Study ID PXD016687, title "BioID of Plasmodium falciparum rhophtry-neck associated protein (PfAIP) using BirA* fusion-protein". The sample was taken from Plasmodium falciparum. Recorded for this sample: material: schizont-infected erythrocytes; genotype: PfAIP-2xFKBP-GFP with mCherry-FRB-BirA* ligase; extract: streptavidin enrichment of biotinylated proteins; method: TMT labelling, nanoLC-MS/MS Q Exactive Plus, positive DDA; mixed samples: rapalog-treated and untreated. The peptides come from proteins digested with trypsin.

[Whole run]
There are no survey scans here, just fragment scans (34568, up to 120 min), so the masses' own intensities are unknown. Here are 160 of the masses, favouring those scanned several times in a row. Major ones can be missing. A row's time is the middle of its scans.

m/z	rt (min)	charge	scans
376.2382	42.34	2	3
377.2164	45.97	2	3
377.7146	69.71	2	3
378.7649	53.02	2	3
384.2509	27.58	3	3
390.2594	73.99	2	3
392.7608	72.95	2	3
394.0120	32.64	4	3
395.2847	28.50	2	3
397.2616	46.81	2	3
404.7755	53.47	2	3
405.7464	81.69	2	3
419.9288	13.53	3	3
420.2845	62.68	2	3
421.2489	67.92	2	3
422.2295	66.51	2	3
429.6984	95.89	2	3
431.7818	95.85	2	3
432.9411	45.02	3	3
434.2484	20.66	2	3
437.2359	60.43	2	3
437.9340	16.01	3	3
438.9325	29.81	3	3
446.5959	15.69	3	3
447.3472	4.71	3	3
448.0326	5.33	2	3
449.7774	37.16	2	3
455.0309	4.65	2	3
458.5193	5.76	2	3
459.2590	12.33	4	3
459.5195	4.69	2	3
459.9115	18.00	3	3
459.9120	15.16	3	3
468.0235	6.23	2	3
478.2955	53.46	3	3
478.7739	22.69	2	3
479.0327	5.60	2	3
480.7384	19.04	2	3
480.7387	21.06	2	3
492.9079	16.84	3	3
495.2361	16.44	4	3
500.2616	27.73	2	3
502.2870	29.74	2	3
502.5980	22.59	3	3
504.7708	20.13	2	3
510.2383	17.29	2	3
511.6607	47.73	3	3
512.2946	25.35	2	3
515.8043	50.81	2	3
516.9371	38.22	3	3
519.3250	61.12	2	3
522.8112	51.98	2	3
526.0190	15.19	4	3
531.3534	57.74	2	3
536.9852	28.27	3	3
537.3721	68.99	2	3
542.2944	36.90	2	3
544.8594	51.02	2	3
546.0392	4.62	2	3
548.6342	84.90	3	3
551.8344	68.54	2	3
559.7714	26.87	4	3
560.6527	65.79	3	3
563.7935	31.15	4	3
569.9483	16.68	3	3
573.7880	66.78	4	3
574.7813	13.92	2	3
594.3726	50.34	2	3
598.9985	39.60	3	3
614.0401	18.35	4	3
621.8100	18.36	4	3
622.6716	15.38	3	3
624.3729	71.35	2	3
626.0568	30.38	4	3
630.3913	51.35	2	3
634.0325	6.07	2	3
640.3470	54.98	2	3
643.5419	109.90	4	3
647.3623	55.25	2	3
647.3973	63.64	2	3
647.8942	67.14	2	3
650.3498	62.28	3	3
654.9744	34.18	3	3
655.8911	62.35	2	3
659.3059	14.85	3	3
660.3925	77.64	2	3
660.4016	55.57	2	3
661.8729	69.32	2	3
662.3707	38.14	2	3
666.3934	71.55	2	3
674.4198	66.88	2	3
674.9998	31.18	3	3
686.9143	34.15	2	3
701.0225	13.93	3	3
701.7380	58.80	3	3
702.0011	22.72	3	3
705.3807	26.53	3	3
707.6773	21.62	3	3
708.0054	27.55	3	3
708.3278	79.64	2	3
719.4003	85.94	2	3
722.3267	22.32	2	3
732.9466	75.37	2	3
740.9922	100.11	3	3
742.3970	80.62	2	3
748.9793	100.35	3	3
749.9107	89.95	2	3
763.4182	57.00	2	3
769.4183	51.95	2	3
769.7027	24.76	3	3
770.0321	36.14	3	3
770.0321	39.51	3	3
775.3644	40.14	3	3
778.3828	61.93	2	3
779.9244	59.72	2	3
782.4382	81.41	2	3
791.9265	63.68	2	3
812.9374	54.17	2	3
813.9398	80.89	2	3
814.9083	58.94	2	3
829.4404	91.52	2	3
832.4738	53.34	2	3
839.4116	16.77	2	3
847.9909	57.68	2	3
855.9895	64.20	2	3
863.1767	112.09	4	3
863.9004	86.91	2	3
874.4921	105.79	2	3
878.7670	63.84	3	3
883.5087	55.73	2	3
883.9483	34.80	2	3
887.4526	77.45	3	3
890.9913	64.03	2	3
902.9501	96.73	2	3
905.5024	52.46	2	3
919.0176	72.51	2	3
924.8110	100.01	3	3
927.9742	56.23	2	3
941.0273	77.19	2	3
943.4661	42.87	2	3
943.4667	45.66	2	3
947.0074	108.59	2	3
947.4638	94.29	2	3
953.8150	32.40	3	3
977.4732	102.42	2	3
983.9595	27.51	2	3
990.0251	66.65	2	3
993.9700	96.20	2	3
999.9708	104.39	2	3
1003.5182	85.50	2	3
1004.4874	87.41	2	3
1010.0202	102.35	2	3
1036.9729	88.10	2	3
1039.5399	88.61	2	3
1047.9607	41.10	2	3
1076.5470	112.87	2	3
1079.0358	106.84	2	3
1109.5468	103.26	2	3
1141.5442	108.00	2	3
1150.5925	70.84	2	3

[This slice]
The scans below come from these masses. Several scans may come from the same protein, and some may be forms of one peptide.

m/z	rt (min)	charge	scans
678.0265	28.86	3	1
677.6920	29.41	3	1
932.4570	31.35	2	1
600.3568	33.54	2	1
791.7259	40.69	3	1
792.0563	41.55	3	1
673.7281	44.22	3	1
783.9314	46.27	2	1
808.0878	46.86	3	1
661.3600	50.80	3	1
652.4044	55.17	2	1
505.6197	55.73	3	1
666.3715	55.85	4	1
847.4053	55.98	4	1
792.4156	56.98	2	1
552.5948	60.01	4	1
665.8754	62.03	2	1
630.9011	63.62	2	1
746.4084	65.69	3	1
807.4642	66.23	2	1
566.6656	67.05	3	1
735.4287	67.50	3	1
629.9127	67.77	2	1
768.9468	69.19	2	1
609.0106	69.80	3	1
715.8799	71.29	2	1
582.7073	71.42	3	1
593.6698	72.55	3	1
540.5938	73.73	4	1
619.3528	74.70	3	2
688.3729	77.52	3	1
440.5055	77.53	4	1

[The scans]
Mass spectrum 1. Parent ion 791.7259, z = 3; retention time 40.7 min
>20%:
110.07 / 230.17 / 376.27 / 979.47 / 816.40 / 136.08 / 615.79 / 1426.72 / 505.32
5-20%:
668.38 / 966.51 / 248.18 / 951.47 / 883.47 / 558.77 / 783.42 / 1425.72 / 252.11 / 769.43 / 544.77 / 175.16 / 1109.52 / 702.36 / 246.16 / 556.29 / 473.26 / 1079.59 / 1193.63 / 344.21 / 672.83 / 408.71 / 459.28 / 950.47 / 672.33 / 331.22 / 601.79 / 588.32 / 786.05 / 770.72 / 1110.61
Peak assignments: y1 = 376.27; y2 = 505.32; y3 = 668.38; y4 = 769.43; y5 = 883.47; b1 = 331.22; b2 = 459.28; b3 = 588.32; b4 = 702.36; b5 = 816.40; b6 = 979.47; b7(2+) = 558.77; b8(2+) = 615.79; b9(2+) = 672.33; y6-CH4SO = 966.51; y7-CH4SO = 1079.59; y8-CH4SO = 1193.63; a6 = 951.47; p-NH3(3+) = 786.05; int HN = 252.11; H immonium = 110.07; Y immonium = 136.08; tag ion = 230.17; b9(2+) M+1 = 672.83
Putative IDs:
- [TMT6plex]-TQENNYHNLM[Oxidation]NTYEK[TMT6plex]	0.99

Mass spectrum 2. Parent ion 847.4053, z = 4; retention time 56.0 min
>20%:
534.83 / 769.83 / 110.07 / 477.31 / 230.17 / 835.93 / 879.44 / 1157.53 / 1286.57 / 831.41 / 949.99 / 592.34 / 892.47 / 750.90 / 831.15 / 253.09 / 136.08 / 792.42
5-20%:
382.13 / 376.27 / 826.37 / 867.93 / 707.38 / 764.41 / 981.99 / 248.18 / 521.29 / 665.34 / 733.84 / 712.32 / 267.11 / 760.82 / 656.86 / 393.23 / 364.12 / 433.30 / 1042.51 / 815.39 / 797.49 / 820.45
Peak assignments: y1 = 376.27; y2 = 433.30; y4(2+) = 477.31; y5(2+) = 534.83; y6(2+) = 592.34; y7(2+) = 656.86; y8(2+) = 707.38; y9(2+) = 750.90; y11(2+) = 867.93; y13(2+) = 981.99; b1 = 393.23; b2 = 521.29; b4 = 665.34; b5 = 764.41; b6 = 879.44; b7 = 1042.51; b8 = 1157.53; b9 = 1286.57; b10(2+) = 712.32; b11(2+) = 769.83; b12(2+) = 826.37; y11-CH4SO(2+) = 835.93; y13-CH4SO(2+) = 949.99; b11-H2O(2+) = 760.82; p-CH4SO(4+) = 831.15; int HD = 253.09; int EH = 267.11; int DEH-H2O = 364.12; int DEH = 382.13; H immonium = 110.07; Y immonium = 136.08; tag ion = 230.17; p-CH4SO(4+) M+1 = 831.41
Putative IDs:
- [TMT6plex]-YQGSVDYDEHDISM[Oxidation]STEN[Deamidated]DK[TMT6plex]YGK[TMT6plex] as its M+1 isotope	0.90

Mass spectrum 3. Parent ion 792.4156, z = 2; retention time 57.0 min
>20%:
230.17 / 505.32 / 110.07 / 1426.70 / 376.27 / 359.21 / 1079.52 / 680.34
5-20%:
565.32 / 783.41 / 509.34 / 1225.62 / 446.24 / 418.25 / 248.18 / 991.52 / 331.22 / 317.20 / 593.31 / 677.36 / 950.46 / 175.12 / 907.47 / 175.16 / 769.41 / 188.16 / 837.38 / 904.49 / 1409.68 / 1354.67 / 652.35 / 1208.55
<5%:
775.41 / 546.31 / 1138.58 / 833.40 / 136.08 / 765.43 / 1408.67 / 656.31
Peak assignments: y1 = 376.27; y2 = 505.32; y4 = 677.36; y6 = 904.49; y7 = 991.52; y9 = 1225.62; b1 = 359.21; b2 = 446.24; b3 = 593.31; b4 = 680.34; b6 = 907.47; b8 = 1079.52; b9 = 1208.55; b5-H2O = 775.41; a1 = 331.22; a2 = 418.25; a3 = 565.32; a4 = 652.35; p-H2O(2+) = 783.41; tag ion = 230.17
Putative IDs:
- [TMT6plex]-ESFSINGDEK[TMT6plex]	0.90

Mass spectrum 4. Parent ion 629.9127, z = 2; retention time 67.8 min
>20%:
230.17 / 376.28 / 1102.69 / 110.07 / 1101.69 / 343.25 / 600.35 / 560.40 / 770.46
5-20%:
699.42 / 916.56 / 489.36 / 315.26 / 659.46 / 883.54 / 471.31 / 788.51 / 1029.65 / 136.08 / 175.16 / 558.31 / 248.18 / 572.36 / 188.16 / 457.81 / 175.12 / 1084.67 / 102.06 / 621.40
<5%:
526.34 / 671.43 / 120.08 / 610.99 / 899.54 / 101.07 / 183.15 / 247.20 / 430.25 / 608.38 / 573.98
Peak assignments: y1 = 376.28; y2 = 489.36; y3 = 560.40; y4 = 659.46; y5 = 788.51; y6 = 916.56; b1 = 343.25; b2 = 471.31; b3 = 600.35; b4 = 699.42; b5 = 770.46; b6 = 883.54; y6-NH3 = 899.54; a1 = 315.26; a3 = 572.36; a4 = 671.43; p-NH3(2+) = 621.40; Q immonium = 101.07; E immonium = 102.06; tag ion = 230.17
Putative IDs:
- [TMT6plex]-LQEVAIK[TMT6plex]	0.99

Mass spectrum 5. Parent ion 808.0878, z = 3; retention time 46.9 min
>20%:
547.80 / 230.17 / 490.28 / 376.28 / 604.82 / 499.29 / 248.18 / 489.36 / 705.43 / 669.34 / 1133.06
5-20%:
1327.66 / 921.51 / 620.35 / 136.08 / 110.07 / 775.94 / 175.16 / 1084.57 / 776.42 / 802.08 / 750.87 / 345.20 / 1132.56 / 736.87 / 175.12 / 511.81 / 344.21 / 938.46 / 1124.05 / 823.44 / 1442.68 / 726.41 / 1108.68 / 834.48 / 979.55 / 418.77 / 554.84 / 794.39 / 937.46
Peak assignments: y1 = 376.28; y2 = 489.36; y4 = 705.43; y5 = 834.48; y6 = 921.51; y7 = 1084.57; y9 = 1327.66; y10 = 1442.68; b1 = 344.21; b4 = 979.55; b4(2+) = 490.28; b5(2+) = 547.80; b6(2+) = 604.82; b7(2+) = 669.34; b8(2+) = 750.87; b9(2+) = 794.39; p-NH3(3+) = 802.08; Y immonium = 136.08; tag ion = 230.17
Putative IDs:
- [TMT6plex]-NK[TMT6plex]YDN[Deamidated]NEYSESEIK[TMT6plex] as its M+1 isotope	0.90

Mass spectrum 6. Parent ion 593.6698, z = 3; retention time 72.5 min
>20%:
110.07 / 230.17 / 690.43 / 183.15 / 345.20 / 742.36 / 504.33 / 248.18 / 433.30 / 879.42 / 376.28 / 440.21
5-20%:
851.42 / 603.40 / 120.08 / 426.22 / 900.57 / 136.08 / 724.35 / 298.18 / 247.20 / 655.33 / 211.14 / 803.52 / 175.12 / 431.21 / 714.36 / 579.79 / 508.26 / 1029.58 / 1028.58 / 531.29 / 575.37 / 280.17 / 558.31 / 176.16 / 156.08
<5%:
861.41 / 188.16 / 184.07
Peak assignments: y1 = 376.28; y2 = 433.30; y3 = 504.33; y4 = 603.40; y5 = 690.43; y6 = 803.52; y7 = 900.57; b1 = 345.20; b2 = 508.26; b3 = 655.33; b4 = 742.36; b5 = 879.42; b5(2+) = 440.21; b4-H2O = 724.35; b5-H2O = 861.41; b5-H2O(2+) = 431.21; b8-H2O(2+) = 579.79; a4 = 714.36; a5 = 851.42; int PI-CO = 183.15; int PI = 211.14; int PIS-H2O = 280.17; int PIS = 298.18; H immonium = 110.07; F immonium = 120.08; Y immonium = 136.08; tag ion = 230.17
Putative IDs:
- [TMT6plex]-N[Deamidated]YFSHPISVAGK[TMT6plex]	0.99

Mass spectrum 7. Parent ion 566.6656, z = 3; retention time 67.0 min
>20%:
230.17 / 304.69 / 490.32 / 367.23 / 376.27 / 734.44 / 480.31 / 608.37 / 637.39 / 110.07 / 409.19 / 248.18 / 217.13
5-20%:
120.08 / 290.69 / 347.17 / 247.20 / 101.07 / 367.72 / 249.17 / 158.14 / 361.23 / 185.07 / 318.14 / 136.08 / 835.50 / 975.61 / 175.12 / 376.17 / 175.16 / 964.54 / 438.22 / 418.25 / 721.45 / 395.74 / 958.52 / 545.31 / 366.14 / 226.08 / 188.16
Peak assignments: y1 = 376.27; y2 = 490.32; y3 = 637.39; y4 = 734.44; y4(2+) = 367.72; b1 = 367.23; b2 = 480.31; b3 = 608.37; b3(2+) = 304.69; b4 = 721.45; b4(2+) = 361.23; b5 = 835.50; b5(2+) = 418.25; b6 = 964.54; Q immonium = 101.07; H immonium = 110.07; F immonium = 120.08; tag ion = 230.17
Putative IDs:
- [TMT6plex]-HIQLNEPFNK[TMT6plex]	0.99

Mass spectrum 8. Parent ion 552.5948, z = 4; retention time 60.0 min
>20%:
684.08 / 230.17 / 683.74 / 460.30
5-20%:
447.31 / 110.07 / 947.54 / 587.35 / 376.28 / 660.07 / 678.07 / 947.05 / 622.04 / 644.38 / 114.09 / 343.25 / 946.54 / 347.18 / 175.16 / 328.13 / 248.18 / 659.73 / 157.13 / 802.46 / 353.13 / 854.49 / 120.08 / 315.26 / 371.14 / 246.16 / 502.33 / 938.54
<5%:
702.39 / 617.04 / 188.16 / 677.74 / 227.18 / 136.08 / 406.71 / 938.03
Peak assignments: y1 = 376.28; y2 = 447.31; y4(2+) = 460.30; y7(3+) = 502.33; y10(3+) = 622.04; b1 = 343.25; b4 = 702.39; b7(2+) = 644.38; b9(3+) = 587.35; a1 = 315.26; tag ion = 230.17
Putative IDs:
- [TMT6plex]-ITEELK[TMT6plex]DK[TMT6plex]DAK[TMT6plex] as its M+1 isotope	0.99

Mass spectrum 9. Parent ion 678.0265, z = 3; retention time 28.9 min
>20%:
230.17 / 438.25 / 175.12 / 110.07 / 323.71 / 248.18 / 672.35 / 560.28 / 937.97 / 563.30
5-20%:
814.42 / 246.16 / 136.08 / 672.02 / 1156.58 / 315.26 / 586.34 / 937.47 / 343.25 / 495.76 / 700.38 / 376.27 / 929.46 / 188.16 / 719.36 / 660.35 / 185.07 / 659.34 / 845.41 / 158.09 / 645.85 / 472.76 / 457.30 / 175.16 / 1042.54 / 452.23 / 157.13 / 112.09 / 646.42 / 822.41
Peak assignments: y1 = 175.12; y3 = 646.42; y3(2+) = 323.71; y5(2+) = 438.25; y6(2+) = 495.76; b1 = 343.25; b2 = 457.30; b3 = 586.34; b4 = 700.38; b5 = 814.42; b8 = 1156.58; y1-NH3 = 158.09; a1 = 315.26; p-NH3(3+) = 672.02; R-NH3 immonium = 112.09; tag ion = 230.17; p-NH3(3+) M+1 = 672.35
Putative IDs:
- [TMT6plex]-INENNINN[Deamidated]NDNK[TMT6plex]R as its M+1 isotope	0.65
- [TMT6plex]-INENNIN[Deamidated]N[Deamidated]NDNK[TMT6plex]R	0.10
- [TMT6plex]-INENNIN[Deamidated]NNDNK[TMT6plex]R as its M+1 isotope	0.10
- something else	0.15

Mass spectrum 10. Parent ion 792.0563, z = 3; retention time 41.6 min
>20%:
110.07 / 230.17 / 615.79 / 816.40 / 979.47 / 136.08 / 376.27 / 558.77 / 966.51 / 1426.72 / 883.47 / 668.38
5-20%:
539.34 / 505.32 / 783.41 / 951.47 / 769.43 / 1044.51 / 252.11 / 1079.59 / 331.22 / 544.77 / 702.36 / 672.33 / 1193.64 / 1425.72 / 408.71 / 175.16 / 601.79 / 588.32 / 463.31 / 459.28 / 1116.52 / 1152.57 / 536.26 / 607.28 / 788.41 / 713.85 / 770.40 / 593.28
Peak assignments: y1 = 376.27; y2 = 505.32; y3 = 668.38; y4 = 769.43; y5 = 883.47; b1 = 331.22; b2 = 459.28; b3 = 588.32; b4 = 702.36; b5 = 816.40; b6 = 979.47; b7 = 1116.52; b7(2+) = 558.77; b8(2+) = 615.79; b9(2+) = 672.33; y6-CH4SO = 966.51; y7-CH4SO = 1079.59; y8-CH4SO = 1193.64; b8-NH3(2+) = 607.28; a5 = 788.41; a6 = 951.47; int HN = 252.11; H immonium = 110.07; Y immonium = 136.08; tag ion = 230.17
Putative IDs:
- [TMT6plex]-TQENNYHNLM[Oxidation]NTYEK[TMT6plex] as its M+1 isotope	0.98

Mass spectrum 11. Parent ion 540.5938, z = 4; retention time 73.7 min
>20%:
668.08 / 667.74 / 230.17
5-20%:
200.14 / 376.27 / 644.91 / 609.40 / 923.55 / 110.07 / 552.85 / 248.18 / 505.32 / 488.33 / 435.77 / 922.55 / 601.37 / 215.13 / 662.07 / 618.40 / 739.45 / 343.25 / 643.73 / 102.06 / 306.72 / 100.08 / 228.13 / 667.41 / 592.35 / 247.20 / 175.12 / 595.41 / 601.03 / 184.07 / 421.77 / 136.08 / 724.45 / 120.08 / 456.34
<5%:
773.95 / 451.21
Peak assignments: y1 = 376.27; y2 = 505.32; y3 = 618.40; y4(2+) = 488.33; y5(2+) = 552.85; y6(2+) = 609.40; y7(2+) = 644.91; y9(2+) = 773.95; b1 = 343.25; b2 = 456.34; b3(2+) = 306.72; b5(2+) = 435.77; b8(2+) = 592.35; b3-NH3 = 595.41; b4-NH3 = 724.45; b6-H2O = 923.55; E immonium = 102.06; tag ion = 230.17
Putative IDs:
- [TMT6plex]-IIREEAIEK[TMT6plex]IEK[TMT6plex] as its M+1 isotope	0.99

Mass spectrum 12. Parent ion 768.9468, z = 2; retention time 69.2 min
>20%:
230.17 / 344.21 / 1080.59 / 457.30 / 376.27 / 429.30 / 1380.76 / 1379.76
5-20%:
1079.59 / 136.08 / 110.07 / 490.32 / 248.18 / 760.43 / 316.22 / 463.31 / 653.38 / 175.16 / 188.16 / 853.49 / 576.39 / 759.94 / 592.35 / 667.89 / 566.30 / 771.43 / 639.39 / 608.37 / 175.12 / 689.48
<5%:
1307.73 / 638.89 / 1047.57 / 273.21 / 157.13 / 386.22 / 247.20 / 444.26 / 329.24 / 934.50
Peak assignments: y1 = 376.27; y2 = 490.32; y3 = 653.38; y5 = 853.49; y7 = 1079.59; b1 = 344.21; b2 = 457.30; a1 = 316.22; a2 = 429.30; Y immonium = 136.08; tag ion = 230.17; y7 M+1 = 1080.59
Putative IDs:
- [TMT6plex]-NIPESLYNK[TMT6plex] as its M+1 isotope	0.99

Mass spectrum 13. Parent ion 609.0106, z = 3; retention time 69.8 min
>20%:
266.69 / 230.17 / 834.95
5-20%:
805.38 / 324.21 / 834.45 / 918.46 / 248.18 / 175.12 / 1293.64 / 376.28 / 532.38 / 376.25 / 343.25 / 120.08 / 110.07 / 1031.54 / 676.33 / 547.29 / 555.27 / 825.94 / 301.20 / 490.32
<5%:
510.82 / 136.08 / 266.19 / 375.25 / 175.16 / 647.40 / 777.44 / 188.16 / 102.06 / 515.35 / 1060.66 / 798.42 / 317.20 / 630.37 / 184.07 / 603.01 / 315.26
Peak assignments: y1 = 175.12; y2 = 532.38; y2(2+) = 266.69; y3 = 647.40; y3(2+) = 324.21; y6(2+) = 510.82; b1 = 317.20; b3 = 547.29; b4 = 676.33; b5 = 805.38; b6 = 918.46; b7 = 1031.54; b9 = 1293.64; y2-NH3 = 515.35; y3-NH3 = 630.37; y4-NH3 = 777.44; p-H2O(3+) = 603.01; E immonium = 102.06; F immonium = 120.08; tag ion = 230.17
Putative IDs:
- [TMT6plex]-STEEELLFN[Deamidated]K[TMT6plex]R	0.99

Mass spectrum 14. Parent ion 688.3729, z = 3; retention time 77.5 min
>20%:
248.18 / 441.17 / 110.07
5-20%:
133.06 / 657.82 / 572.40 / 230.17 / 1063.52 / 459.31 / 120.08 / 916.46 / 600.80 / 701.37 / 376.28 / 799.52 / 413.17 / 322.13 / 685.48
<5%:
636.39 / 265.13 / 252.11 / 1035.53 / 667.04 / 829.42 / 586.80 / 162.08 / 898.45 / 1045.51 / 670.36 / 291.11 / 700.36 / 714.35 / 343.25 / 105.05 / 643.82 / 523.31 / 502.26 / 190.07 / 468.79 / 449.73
Peak assignments: y1 = 376.28; y2 = 523.31; y3 = 636.39; b1 = 343.25; b4 = 701.37; b5 = 829.42; b6 = 916.46; b7 = 1063.52; b8(2+) = 600.80; b9(2+) = 657.82; b10(2+) = 714.35; y2-CH4SO = 459.31; y3-CH4SO = 572.40; y4-CH4SO = 685.48; y5-CH4SO = 799.52; b6-H2O = 898.45; b7-H2O = 1045.51; a7 = 1035.53; p-CH4SO(3+) = 667.04; H immonium = 110.07; F immonium = 120.08; tag ion = 230.17
Putative IDs:
- [TMT6plex]-IENDQSFHNILM[Oxidation]K[TMT6plex]	0.99

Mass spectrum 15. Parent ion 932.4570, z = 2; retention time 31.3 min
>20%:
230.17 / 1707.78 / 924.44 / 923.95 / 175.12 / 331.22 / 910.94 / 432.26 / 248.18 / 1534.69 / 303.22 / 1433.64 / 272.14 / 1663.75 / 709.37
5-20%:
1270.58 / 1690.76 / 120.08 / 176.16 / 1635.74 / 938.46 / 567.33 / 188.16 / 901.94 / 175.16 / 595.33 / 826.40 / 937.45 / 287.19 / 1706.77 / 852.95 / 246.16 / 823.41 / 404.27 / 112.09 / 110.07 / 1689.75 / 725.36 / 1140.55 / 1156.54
Peak assignments: y1 = 175.12; y6 = 725.36; y7 = 826.40; b1 = 331.22; b2 = 432.26; b3 = 595.33; b4 = 709.37; b5 = 823.41; b6 = 937.45; y2-NH3 = 272.14; a1 = 303.22; a2 = 404.27; a3 = 567.33; R-NH3 immonium = 112.09; F immonium = 120.08; tag ion = 230.17; b6 M+1 = 938.46
Putative IDs:
- [TMT6plex]-TTYNNNTTTSTFNR	0.99

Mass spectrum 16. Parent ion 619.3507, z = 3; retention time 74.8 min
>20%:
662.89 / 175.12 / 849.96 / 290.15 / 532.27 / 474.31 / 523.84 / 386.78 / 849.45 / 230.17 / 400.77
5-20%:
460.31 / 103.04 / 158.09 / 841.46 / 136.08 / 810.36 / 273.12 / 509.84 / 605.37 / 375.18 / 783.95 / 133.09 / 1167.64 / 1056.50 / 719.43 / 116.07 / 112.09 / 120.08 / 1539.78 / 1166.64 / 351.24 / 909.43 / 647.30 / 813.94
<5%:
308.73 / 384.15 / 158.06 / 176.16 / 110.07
Peak assignments: y1 = 175.12; y2 = 290.15; y4 = 532.27; y5 = 647.30; y6 = 810.36; y7 = 909.43; y8 = 1056.50; b3(2+) = 351.24; b4(2+) = 400.77; b5(2+) = 474.31; b6(2+) = 523.84; b7(2+) = 605.37; b8(2+) = 662.89; b9(2+) = 719.43; b10(2+) = 783.95; b11(2+) = 841.46; y1-NH3 = 158.09; y2-NH3 = 273.12; R-NH3 immonium = 112.09; F immonium = 120.08; Y immonium = 136.08; tag ion = 230.17
Putative IDs:
- [TMT6plex]-GK[TMT6plex]GVFVYDIEDR	0.99

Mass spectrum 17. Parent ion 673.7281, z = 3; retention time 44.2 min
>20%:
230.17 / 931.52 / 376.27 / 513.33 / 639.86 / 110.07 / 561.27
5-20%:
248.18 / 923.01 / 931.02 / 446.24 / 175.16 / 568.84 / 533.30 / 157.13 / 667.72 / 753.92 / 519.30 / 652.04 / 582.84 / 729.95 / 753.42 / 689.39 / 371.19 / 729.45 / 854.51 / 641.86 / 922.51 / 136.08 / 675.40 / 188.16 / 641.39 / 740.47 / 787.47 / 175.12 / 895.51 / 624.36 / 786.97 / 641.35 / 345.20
Peak assignments: y1 = 376.27; y2 = 513.33; y3 = 641.39; y5 = 854.51; y8(2+) = 729.45; y9(2+) = 786.97; b2 = 446.24; b3 = 561.27; b5(2+) = 533.30; b6(2+) = 582.84; b7(2+) = 639.86; b8(2+) = 689.39; b9(2+) = 753.42; y3-NH3 = 624.36; p-NH3(3+) = 667.72; H immonium = 110.07; tag ion = 230.17; y8(2+) M+1 = 729.95; b9(2+) M+1 = 753.92; y9(2+) M+1 = 787.47
Putative IDs:
- [TMT6plex]-TDDK[TMT6plex]FVNVQHK[TMT6plex] as its M+1 isotope	0.99

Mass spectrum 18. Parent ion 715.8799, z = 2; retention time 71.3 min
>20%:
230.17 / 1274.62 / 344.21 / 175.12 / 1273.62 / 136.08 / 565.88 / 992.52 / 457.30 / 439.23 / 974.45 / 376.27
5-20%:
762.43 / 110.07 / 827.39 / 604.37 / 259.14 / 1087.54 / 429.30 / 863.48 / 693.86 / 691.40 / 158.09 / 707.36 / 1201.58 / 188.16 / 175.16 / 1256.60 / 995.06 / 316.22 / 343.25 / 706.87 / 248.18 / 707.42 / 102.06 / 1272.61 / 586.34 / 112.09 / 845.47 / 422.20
Peak assignments: y1 = 175.12; y3 = 439.23; y7 = 827.39; y8 = 974.45; y9 = 1087.54; b1 = 344.21; b2 = 457.30; b3 = 604.37; b4 = 691.40; b5 = 762.43; b6 = 863.48; b7 = 992.52; y1-NH3 = 158.09; y2-NH3 = 259.14; y3-NH3 = 422.20; b6-H2O = 845.47; a1 = 316.22; a2 = 429.30; p-H2O(2+) = 706.87; p-NH3(2+) = 707.36; E immonium = 102.06; R-NH3 immonium = 112.09; Y immonium = 136.08; tag ion = 230.17
Putative IDs:
- [TMT6plex]-NLFSATEYTR	0.99

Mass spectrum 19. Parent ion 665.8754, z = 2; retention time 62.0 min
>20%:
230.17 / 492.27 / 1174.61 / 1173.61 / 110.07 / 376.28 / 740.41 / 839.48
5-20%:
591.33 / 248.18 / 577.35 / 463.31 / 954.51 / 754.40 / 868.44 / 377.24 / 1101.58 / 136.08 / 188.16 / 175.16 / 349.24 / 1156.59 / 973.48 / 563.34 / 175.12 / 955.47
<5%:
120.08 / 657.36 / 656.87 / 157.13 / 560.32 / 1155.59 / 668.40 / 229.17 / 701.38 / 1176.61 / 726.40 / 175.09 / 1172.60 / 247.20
Peak assignments: y1 = 376.28; y2 = 463.31; y3 = 577.35; y4 = 740.41; y5 = 839.48; y6 = 954.51; b1 = 377.24; b2 = 492.27; b3 = 591.33; b4 = 754.40; b5 = 868.44; b6 = 955.47; y3-NH3 = 560.32; a1 = 349.24; a3 = 563.34; a4 = 726.40; p-H2O(2+) = 656.87; p-NH3(2+) = 657.36; F immonium = 120.08; Y immonium = 136.08; tag ion = 230.17
Putative IDs:
- [TMT6plex]-FDVYNSK[TMT6plex]	0.99

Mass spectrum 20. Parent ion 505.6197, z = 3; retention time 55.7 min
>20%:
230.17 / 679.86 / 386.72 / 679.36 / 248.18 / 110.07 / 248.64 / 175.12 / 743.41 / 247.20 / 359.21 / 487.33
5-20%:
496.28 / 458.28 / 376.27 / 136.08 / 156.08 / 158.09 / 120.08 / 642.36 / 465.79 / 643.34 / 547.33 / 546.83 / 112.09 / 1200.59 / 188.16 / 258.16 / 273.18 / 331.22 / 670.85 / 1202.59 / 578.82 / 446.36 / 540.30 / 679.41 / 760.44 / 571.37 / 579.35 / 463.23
Peak assignments: none
Putative IDs: no peptide assigned

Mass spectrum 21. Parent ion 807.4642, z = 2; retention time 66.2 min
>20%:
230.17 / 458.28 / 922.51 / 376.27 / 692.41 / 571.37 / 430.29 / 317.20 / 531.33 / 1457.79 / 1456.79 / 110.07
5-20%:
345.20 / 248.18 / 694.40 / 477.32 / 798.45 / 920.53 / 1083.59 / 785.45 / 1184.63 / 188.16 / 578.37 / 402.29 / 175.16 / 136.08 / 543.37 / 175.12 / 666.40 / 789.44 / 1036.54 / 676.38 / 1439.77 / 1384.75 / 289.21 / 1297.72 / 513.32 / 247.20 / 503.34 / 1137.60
Peak assignments: y1 = 376.27; y2 = 477.32; y3 = 578.37; y4 = 692.41; y6 = 920.53; y7 = 1083.59; y8 = 1184.63; y9 = 1297.72; b1 = 317.20; b2 = 430.29; b3 = 531.33; b4 = 694.40; b6 = 922.51; b7 = 1036.54; b8 = 1137.60; b3-H2O = 513.32; b4-H2O = 676.38; a1 = 289.21; a2 = 402.29; a3 = 503.34; a4 = 666.40; p-H2O(2+) = 798.45; Y immonium = 136.08; tag ion = 230.17
Putative IDs:
- [TMT6plex]-SLTYLDNTTK[TMT6plex]	0.99

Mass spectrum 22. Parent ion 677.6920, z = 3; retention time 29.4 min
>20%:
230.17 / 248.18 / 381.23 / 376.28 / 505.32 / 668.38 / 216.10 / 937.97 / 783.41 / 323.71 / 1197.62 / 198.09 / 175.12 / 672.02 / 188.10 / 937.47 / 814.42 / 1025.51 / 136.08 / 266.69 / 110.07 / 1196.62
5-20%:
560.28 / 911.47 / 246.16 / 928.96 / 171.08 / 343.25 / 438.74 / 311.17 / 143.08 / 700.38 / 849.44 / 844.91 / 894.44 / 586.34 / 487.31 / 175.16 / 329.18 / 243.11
Peak assignments: y1 = 175.12; y2(2+) = 266.69; y3(2+) = 323.71; y4(2+) = 381.23; y5(2+) = 438.74; y12(2+) = 844.91; b1 = 343.25; b3 = 586.34; b4 = 700.38; b5 = 814.42; p-NH3(3+) = 672.02; tag ion = 230.17
Putative IDs:
- [TMT6plex]-INENNINNN[Deamidated]DNK[TMT6plex]R	0.65
- [TMT6plex]-INENNIN[Deamidated]NNDNK[TMT6plex]R	0.10
- [TMT6plex]-INENNINN[Deamidated]NDNK[TMT6plex]R	0.10
- [TMT6plex]-INENNINNNDN[Deamidated]K[TMT6plex]R	0.10

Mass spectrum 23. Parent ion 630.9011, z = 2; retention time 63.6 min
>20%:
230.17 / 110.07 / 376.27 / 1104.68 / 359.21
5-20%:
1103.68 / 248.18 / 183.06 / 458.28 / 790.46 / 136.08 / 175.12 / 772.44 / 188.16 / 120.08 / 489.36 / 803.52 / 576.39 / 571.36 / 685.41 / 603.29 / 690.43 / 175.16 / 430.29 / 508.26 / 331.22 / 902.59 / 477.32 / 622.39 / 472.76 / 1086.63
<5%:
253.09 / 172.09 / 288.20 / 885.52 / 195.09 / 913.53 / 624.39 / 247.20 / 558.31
Peak assignments: y1 = 376.27; y2 = 489.36; y3 = 576.39; y4 = 690.43; y5 = 803.52; y6 = 902.59; b1 = 359.21; b2 = 458.28; b3 = 571.36; b4 = 685.41; b5 = 772.44; b6 = 885.52; a1 = 331.22; a2 = 430.29; p-NH3(2+) = 622.39; tag ion = 230.17
Putative IDs:
- [TMT6plex]-EVLNSIK[TMT6plex]	0.99

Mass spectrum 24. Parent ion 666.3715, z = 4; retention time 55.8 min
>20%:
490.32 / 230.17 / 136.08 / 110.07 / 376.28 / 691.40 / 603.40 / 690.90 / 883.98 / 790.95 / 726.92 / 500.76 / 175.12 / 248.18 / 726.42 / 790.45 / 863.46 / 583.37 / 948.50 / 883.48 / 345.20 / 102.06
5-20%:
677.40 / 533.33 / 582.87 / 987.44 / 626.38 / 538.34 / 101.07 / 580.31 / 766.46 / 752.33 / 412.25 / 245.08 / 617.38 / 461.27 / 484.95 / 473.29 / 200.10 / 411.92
Peak assignments: y1 = 376.28; y2 = 490.32; y3 = 603.40; y4 = 766.46; b6(2+) = 533.33; b7(2+) = 582.87; b8(2+) = 626.38; b9(2+) = 690.90; b10(2+) = 726.42; b11(2+) = 790.45; b13(2+) = 883.48; y2-NH3 = 473.29; b8-H2O(2+) = 617.38; int AQ = 200.10; int DE = 245.08; Q immonium = 101.07; E immonium = 102.06; H immonium = 110.07; Y immonium = 136.08; tag ion = 230.17; b7(2+) M+1 = 583.37; b9(2+) M+1 = 691.40; b10(2+) M+1 = 726.92; b11(2+) M+1 = 790.95; b13(2+) M+1 = 883.98
Putative IDs:
- [TMT6plex]-HLK[TMT6plex]GGNVSEAQADEYLNK[TMT6plex] as its M+2 isotope	0.90
- [TMT6plex]-HLK[TMT6plex]GGNVSEAQ[Deamidated]ADEYLNK[TMT6plex] as its M+1 isotope	0.05

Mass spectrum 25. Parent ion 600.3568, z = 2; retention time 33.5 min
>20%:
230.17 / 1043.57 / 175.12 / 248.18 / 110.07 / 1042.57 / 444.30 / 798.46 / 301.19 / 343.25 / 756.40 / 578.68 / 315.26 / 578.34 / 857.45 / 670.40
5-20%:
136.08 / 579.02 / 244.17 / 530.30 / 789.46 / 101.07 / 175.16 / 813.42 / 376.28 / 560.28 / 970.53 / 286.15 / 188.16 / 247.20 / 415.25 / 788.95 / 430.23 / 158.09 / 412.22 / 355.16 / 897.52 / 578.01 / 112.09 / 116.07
Peak assignments: y1 = 175.12; y4 = 530.30; y6 = 756.40; y7 = 857.45; b1 = 343.25; b2 = 444.30; b4 = 670.40; b5 = 798.46; b6 = 897.52; y1-NH3 = 158.09; y2-NH3 = 286.15; a1 = 315.26; int PEQ = 355.16; Q immonium = 101.07; R-NH3 immonium = 112.09; tag ion = 230.17
Putative IDs:
- [TMT6plex]-ITPEQVQR	0.90

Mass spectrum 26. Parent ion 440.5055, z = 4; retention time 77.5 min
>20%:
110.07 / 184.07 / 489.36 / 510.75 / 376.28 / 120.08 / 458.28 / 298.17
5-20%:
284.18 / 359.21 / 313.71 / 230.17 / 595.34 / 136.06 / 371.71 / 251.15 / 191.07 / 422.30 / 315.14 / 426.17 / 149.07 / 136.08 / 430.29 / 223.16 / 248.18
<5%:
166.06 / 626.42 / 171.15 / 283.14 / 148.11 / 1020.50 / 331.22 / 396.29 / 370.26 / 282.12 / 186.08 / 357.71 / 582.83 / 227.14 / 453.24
Peak assignments: y1 = 376.28; y2 = 489.36; y3 = 626.42; y3(2+) = 313.71; y4(2+) = 370.26; y7(2+) = 582.83; b1 = 359.21; b2 = 458.28; b3 = 595.34; b3(2+) = 298.17; b4(2+) = 371.71; b5(2+) = 453.24; b6 = 1020.50; b6(2+) = 510.75; a1 = 331.22; a2 = 430.29; int IH-CO = 223.16; int IH = 251.15; int FYD = 426.17; H immonium = 110.07; F immonium = 120.08; Y immonium = 136.08; tag ion = 230.17
Putative IDs:
- [TMT6plex]-EVHFYDIHLK[TMT6plex]	0.99

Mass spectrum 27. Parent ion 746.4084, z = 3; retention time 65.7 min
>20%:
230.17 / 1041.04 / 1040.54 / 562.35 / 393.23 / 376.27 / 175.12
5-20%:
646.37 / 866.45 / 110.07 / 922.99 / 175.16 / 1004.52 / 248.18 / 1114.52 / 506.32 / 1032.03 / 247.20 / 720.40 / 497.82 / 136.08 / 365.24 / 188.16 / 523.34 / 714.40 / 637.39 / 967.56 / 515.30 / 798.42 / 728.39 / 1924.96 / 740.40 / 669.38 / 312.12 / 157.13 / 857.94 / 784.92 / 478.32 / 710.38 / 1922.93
Peak assignments: y1 = 376.27; y2 = 523.34; y3 = 637.39; y4(2+) = 497.82; y5(2+) = 562.35; y8(2+) = 720.40; y9(2+) = 784.92; y10(2+) = 866.45; y11(2+) = 922.99; b1 = 393.23; b2 = 506.32; b3 = 669.38; b4 = 798.42; b7 = 1114.52; b10(2+) = 857.94; a1 = 365.24; a2 = 478.32; p-H2O(3+) = 740.40; Y immonium = 136.08; tag ion = 230.17
Putative IDs:
- [TMT6plex]-YLYESNDEK[TMT6plex]NFK[TMT6plex]	0.99

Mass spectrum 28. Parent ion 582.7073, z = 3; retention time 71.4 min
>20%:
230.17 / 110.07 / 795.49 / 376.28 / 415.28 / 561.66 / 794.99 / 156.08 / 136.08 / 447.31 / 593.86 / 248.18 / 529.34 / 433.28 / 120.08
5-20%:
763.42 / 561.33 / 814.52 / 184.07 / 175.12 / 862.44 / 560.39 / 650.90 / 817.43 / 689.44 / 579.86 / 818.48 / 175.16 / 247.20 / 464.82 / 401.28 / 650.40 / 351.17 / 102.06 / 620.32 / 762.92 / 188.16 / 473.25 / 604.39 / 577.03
Peak assignments: y1 = 376.28; y2 = 447.31; y3 = 560.39; y4 = 689.44; y5 = 818.48; b3(2+) = 415.28; b4(2+) = 464.82; b5(2+) = 529.34; b6(2+) = 593.86; b7(2+) = 650.40; p-NH3(3+) = 577.03; E immonium = 102.06; tag ion = 230.17; b7(2+) M+1 = 650.90
Putative IDs:
- [TMT6plex]-K[TMT6plex]LEVEELAK[TMT6plex]	0.99

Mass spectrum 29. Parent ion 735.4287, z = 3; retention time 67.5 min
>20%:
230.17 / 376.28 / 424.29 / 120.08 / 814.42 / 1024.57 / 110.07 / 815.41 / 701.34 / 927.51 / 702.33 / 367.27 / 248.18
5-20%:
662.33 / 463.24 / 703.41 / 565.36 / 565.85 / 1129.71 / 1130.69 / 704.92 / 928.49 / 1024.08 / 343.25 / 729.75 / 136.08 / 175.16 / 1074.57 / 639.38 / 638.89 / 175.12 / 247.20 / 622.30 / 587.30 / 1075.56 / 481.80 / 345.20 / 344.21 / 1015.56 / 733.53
Peak assignments: y1 = 376.28; y2 = 733.53; y2(2+) = 367.27; y3(2+) = 424.29; y4(2+) = 481.80; y6 = 1130.69; y6(2+) = 565.85; y7(2+) = 639.38; b1 = 344.21; b3 = 587.30; b4 = 701.34; b5 = 814.42; b6 = 927.51; b7 = 1074.57; p-NH3(3+) = 729.75; F immonium = 120.08; tag ion = 230.17
Putative IDs:
- [TMT6plex]-NNENLIFPAN[Deamidated]NK[TMT6plex]K[TMT6plex]	0.65
- [TMT6plex]-NNENLIFPANN[Deamidated]K[TMT6plex]K[TMT6plex]	0.30

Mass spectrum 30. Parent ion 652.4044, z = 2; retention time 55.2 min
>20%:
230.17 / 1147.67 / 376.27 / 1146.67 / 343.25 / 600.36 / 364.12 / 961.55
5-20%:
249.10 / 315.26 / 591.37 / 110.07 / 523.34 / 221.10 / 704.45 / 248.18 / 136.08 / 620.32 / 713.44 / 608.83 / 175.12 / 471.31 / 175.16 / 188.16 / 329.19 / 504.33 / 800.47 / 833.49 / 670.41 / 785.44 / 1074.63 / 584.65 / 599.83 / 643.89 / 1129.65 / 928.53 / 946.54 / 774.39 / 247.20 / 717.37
Peak assignments: y1 = 376.27; y2 = 504.33; y3 = 591.37; y4 = 704.45; y5 = 833.49; y6 = 961.55; b1 = 343.25; b2 = 471.31; b3 = 600.36; b4 = 713.44; b5 = 800.47; b6 = 928.53; a1 = 315.26; p-NH3(2+) = 643.89; tag ion = 230.17
Putative IDs:
- [TMT6plex]-IQELSQK[TMT6plex]	0.99

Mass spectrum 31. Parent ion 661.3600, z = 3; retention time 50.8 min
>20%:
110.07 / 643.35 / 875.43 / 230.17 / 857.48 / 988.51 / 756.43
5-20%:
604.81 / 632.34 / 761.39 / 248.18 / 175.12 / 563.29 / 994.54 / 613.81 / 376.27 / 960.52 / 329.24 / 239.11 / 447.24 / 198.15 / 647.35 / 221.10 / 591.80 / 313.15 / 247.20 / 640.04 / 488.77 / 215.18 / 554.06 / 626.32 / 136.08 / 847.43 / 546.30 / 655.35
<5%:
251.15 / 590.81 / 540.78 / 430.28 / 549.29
Peak assignments: y1 = 175.12; y6 = 546.30; y7 = 643.35; y8 = 756.43; y9 = 857.48; y10 = 994.54; b1 = 329.24; b2 = 430.28; b4 = 632.34; b5 = 761.39; b6 = 875.43; b7 = 988.51; b8(2+) = 563.29; b9(2+) = 613.81; y7-NH3 = 626.32; y10-H2O(2+) = 488.77; b9-H2O(2+) = 604.81; a6 = 847.43; a7 = 960.52; p-H2O(3+) = 655.35; int HT-H2O = 221.10; int HT = 239.11; int LH = 251.15; int PSGA = 313.15; H immonium = 110.07; tag ion = 230.17
Putative IDs:
- [TMT6plex]-VTSDENLHTLPSGAVGR	0.99

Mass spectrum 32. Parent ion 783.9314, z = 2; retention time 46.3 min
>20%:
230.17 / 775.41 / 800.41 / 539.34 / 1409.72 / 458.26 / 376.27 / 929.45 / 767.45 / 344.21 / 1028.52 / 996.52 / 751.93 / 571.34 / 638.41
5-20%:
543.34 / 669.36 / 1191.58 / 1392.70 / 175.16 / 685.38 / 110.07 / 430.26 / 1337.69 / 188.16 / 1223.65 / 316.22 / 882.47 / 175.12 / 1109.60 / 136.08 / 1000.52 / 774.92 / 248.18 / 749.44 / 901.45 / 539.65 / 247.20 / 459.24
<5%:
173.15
Peak assignments: y1 = 376.27; y2 = 539.34; y3 = 638.41; y4 = 767.45; y5 = 882.47; y6 = 996.52; y7 = 1109.60; y8 = 1223.65; b1 = 344.21; b2 = 458.26; b3 = 571.34; b4 = 685.38; b5 = 800.41; b6 = 929.45; b7 = 1028.52; b8 = 1191.58; y4-H2O = 749.44; a1 = 316.22; a2 = 430.26; a3 = 543.34; a6 = 901.45; a7 = 1000.52; p-H2O(2+) = 774.92; p-NH3(2+) = 775.41; Y immonium = 136.08; tag ion = 230.17
Putative IDs:
- [TMT6plex]-NNINDEVYK[TMT6plex]	0.99

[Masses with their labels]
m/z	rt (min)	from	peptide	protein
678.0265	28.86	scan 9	[TMT6plex]-INENNINN[Deamidated]NDNK[TMT6plex]R as its M+1 isotope (uncertain)	PFC0245c
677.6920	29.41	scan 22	[TMT6plex]-INENNINNN[Deamidated]DNK[TMT6plex]R (site uncertain)	PFC0245c
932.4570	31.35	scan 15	[TMT6plex]-TTYNNNTTTSTFNR	DnaJ protein, putative (Q8IHZ6)
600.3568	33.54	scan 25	[TMT6plex]-ITPEQVQR	MA3 domain-containing protein, putative (Q8IKQ7)
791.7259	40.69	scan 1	[TMT6plex]-TQENNYHNLM[Oxidation]NTYEK[TMT6plex]	PFC0245c
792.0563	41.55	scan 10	[TMT6plex]-TQENNYHNLM[Oxidation]NTYEK[TMT6plex] as its M+1 isotope	PFC0245c
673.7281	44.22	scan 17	[TMT6plex]-TDDK[TMT6plex]FVNVQHK[TMT6plex] as its M+1 isotope	PFC0245c
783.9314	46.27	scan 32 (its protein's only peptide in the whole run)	[TMT6plex]-NNINDEVYK[TMT6plex]	Phosphatidate cytidylyltransferase (Q8ILZ6) (rests on one peptide)
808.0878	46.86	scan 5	[TMT6plex]-NK[TMT6plex]YDN[Deamidated]NEYSESEIK[TMT6plex] as its M+1 isotope	PFC0245c
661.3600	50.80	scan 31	[TMT6plex]-VTSDENLHTLPSGAVGR	Rhomboid-like protease (Q8I433)
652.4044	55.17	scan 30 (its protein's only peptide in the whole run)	[TMT6plex]-IQELSQK[TMT6plex]	Regulator of chromosome condensation, putative (C0H4M6) (rests on one peptide)
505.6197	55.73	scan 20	no label	-
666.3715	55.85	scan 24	[TMT6plex]-HLK[TMT6plex]GGNVSEAQADEYLNK[TMT6plex] as its M+2 isotope	PF41
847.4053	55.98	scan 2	[TMT6plex]-YQGSVDYDEHDISM[Oxidation]STEN[Deamidated]DK[TMT6plex]YGK[TMT6plex] as its M+1 isotope	PFC0245c
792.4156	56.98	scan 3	[TMT6plex]-ESFSINGDEK[TMT6plex]	Rhomboid-like protease (Q8I433)
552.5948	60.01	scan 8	[TMT6plex]-ITEELK[TMT6plex]DK[TMT6plex]DAK[TMT6plex] as its M+1 isotope	peptidylprolyl isomerase (Q8IAW1)
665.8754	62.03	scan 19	[TMT6plex]-FDVYNSK[TMT6plex]	cg4
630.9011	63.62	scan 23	[TMT6plex]-EVLNSIK[TMT6plex]	MA3 domain-containing protein, putative (Q8IKQ7)
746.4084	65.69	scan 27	[TMT6plex]-YLYESNDEK[TMT6plex]NFK[TMT6plex]	PFC0245c
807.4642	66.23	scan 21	[TMT6plex]-SLTYLDNTTK[TMT6plex]	Tetratricopeptide repeat protein, putative (Q8IES8)
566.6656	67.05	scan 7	[TMT6plex]-HIQLNEPFNK[TMT6plex]	Cullin-1, putative (Q8IAU5)
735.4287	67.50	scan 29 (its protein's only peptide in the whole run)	[TMT6plex]-NNENLIFPAN[Deamidated]NK[TMT6plex]K[TMT6plex] (site uncertain)	eIF4G (A2ICF4) (rests on one peptide)
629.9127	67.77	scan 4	[TMT6plex]-LQEVAIK[TMT6plex]	cg4
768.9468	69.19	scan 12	[TMT6plex]-NIPESLYNK[TMT6plex] as its M+1 isotope	Sec27
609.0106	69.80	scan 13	[TMT6plex]-STEEELLFN[Deamidated]K[TMT6plex]R	PFC0245c
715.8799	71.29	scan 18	[TMT6plex]-NLFSATEYTR	Cullin-1, putative (Q8IAU5)
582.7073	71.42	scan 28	[TMT6plex]-K[TMT6plex]LEVEELAK[TMT6plex]	cg4
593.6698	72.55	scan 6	[TMT6plex]-N[Deamidated]YFSHPISVAGK[TMT6plex]	PF41
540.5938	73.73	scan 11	[TMT6plex]-IIREEAIEK[TMT6plex]IEK[TMT6plex] as its M+1 isotope	Cullin-1, putative (Q8IAU5)
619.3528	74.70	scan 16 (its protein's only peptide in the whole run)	[TMT6plex]-GK[TMT6plex]GVFVYDIEDR	OAT (rests on one peptide)
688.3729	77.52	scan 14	[TMT6plex]-IENDQSFHNILM[Oxidation]K[TMT6plex]	PFC0245c
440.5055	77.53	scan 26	[TMT6plex]-EVHFYDIHLK[TMT6plex]	Pre-mRNA-splicing factor SYF1, putative (A0A144A2S8)

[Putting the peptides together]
- Scans 1, 2, 5, 9, 10, 13, 14, 17, 22 and 27: 8 peptides of Protein DOP1 homolog PFC0245c (PFC0245c, O97239). These scans cover residues 306-318, 492-514, 692-703, 982-995, 1106-1118, 1423-1433, 1680-1694 and 2063-2073 of its 3933 residues.
- Scans 3 and 31: 2 peptides of Rhomboid-like protease (PF3D7_0506900, Q8I433). These scans cover residues 91-100 and 280-296 of its 759 residues.
- Scans 4, 19 and 28: 3 peptides of CG4 (cg4, O15797). These scans cover residues 296-302, 720-726 and 806-814 of its 855 residues.
- Scans 6 and 24: 2 peptides of Merozoite surface protein P41 (PF41, Q8I1Y0). These scans cover residues 144-161 and 253-264 of its 378 residues.
- Scans 7, 11 and 18: 3 peptides of Cullin-1, putative (PF3D7_0811000, Q8IAU5). These scans cover residues 14-25, 37-46 and 617-626 of its 829 residues.
- Scans 23 and 25: 2 peptides of MA3 domain-containing protein, putative (PF3D7_1457300, Q8IKQ7). These scans cover residues 145-152 and 592-598 of its 639 residues.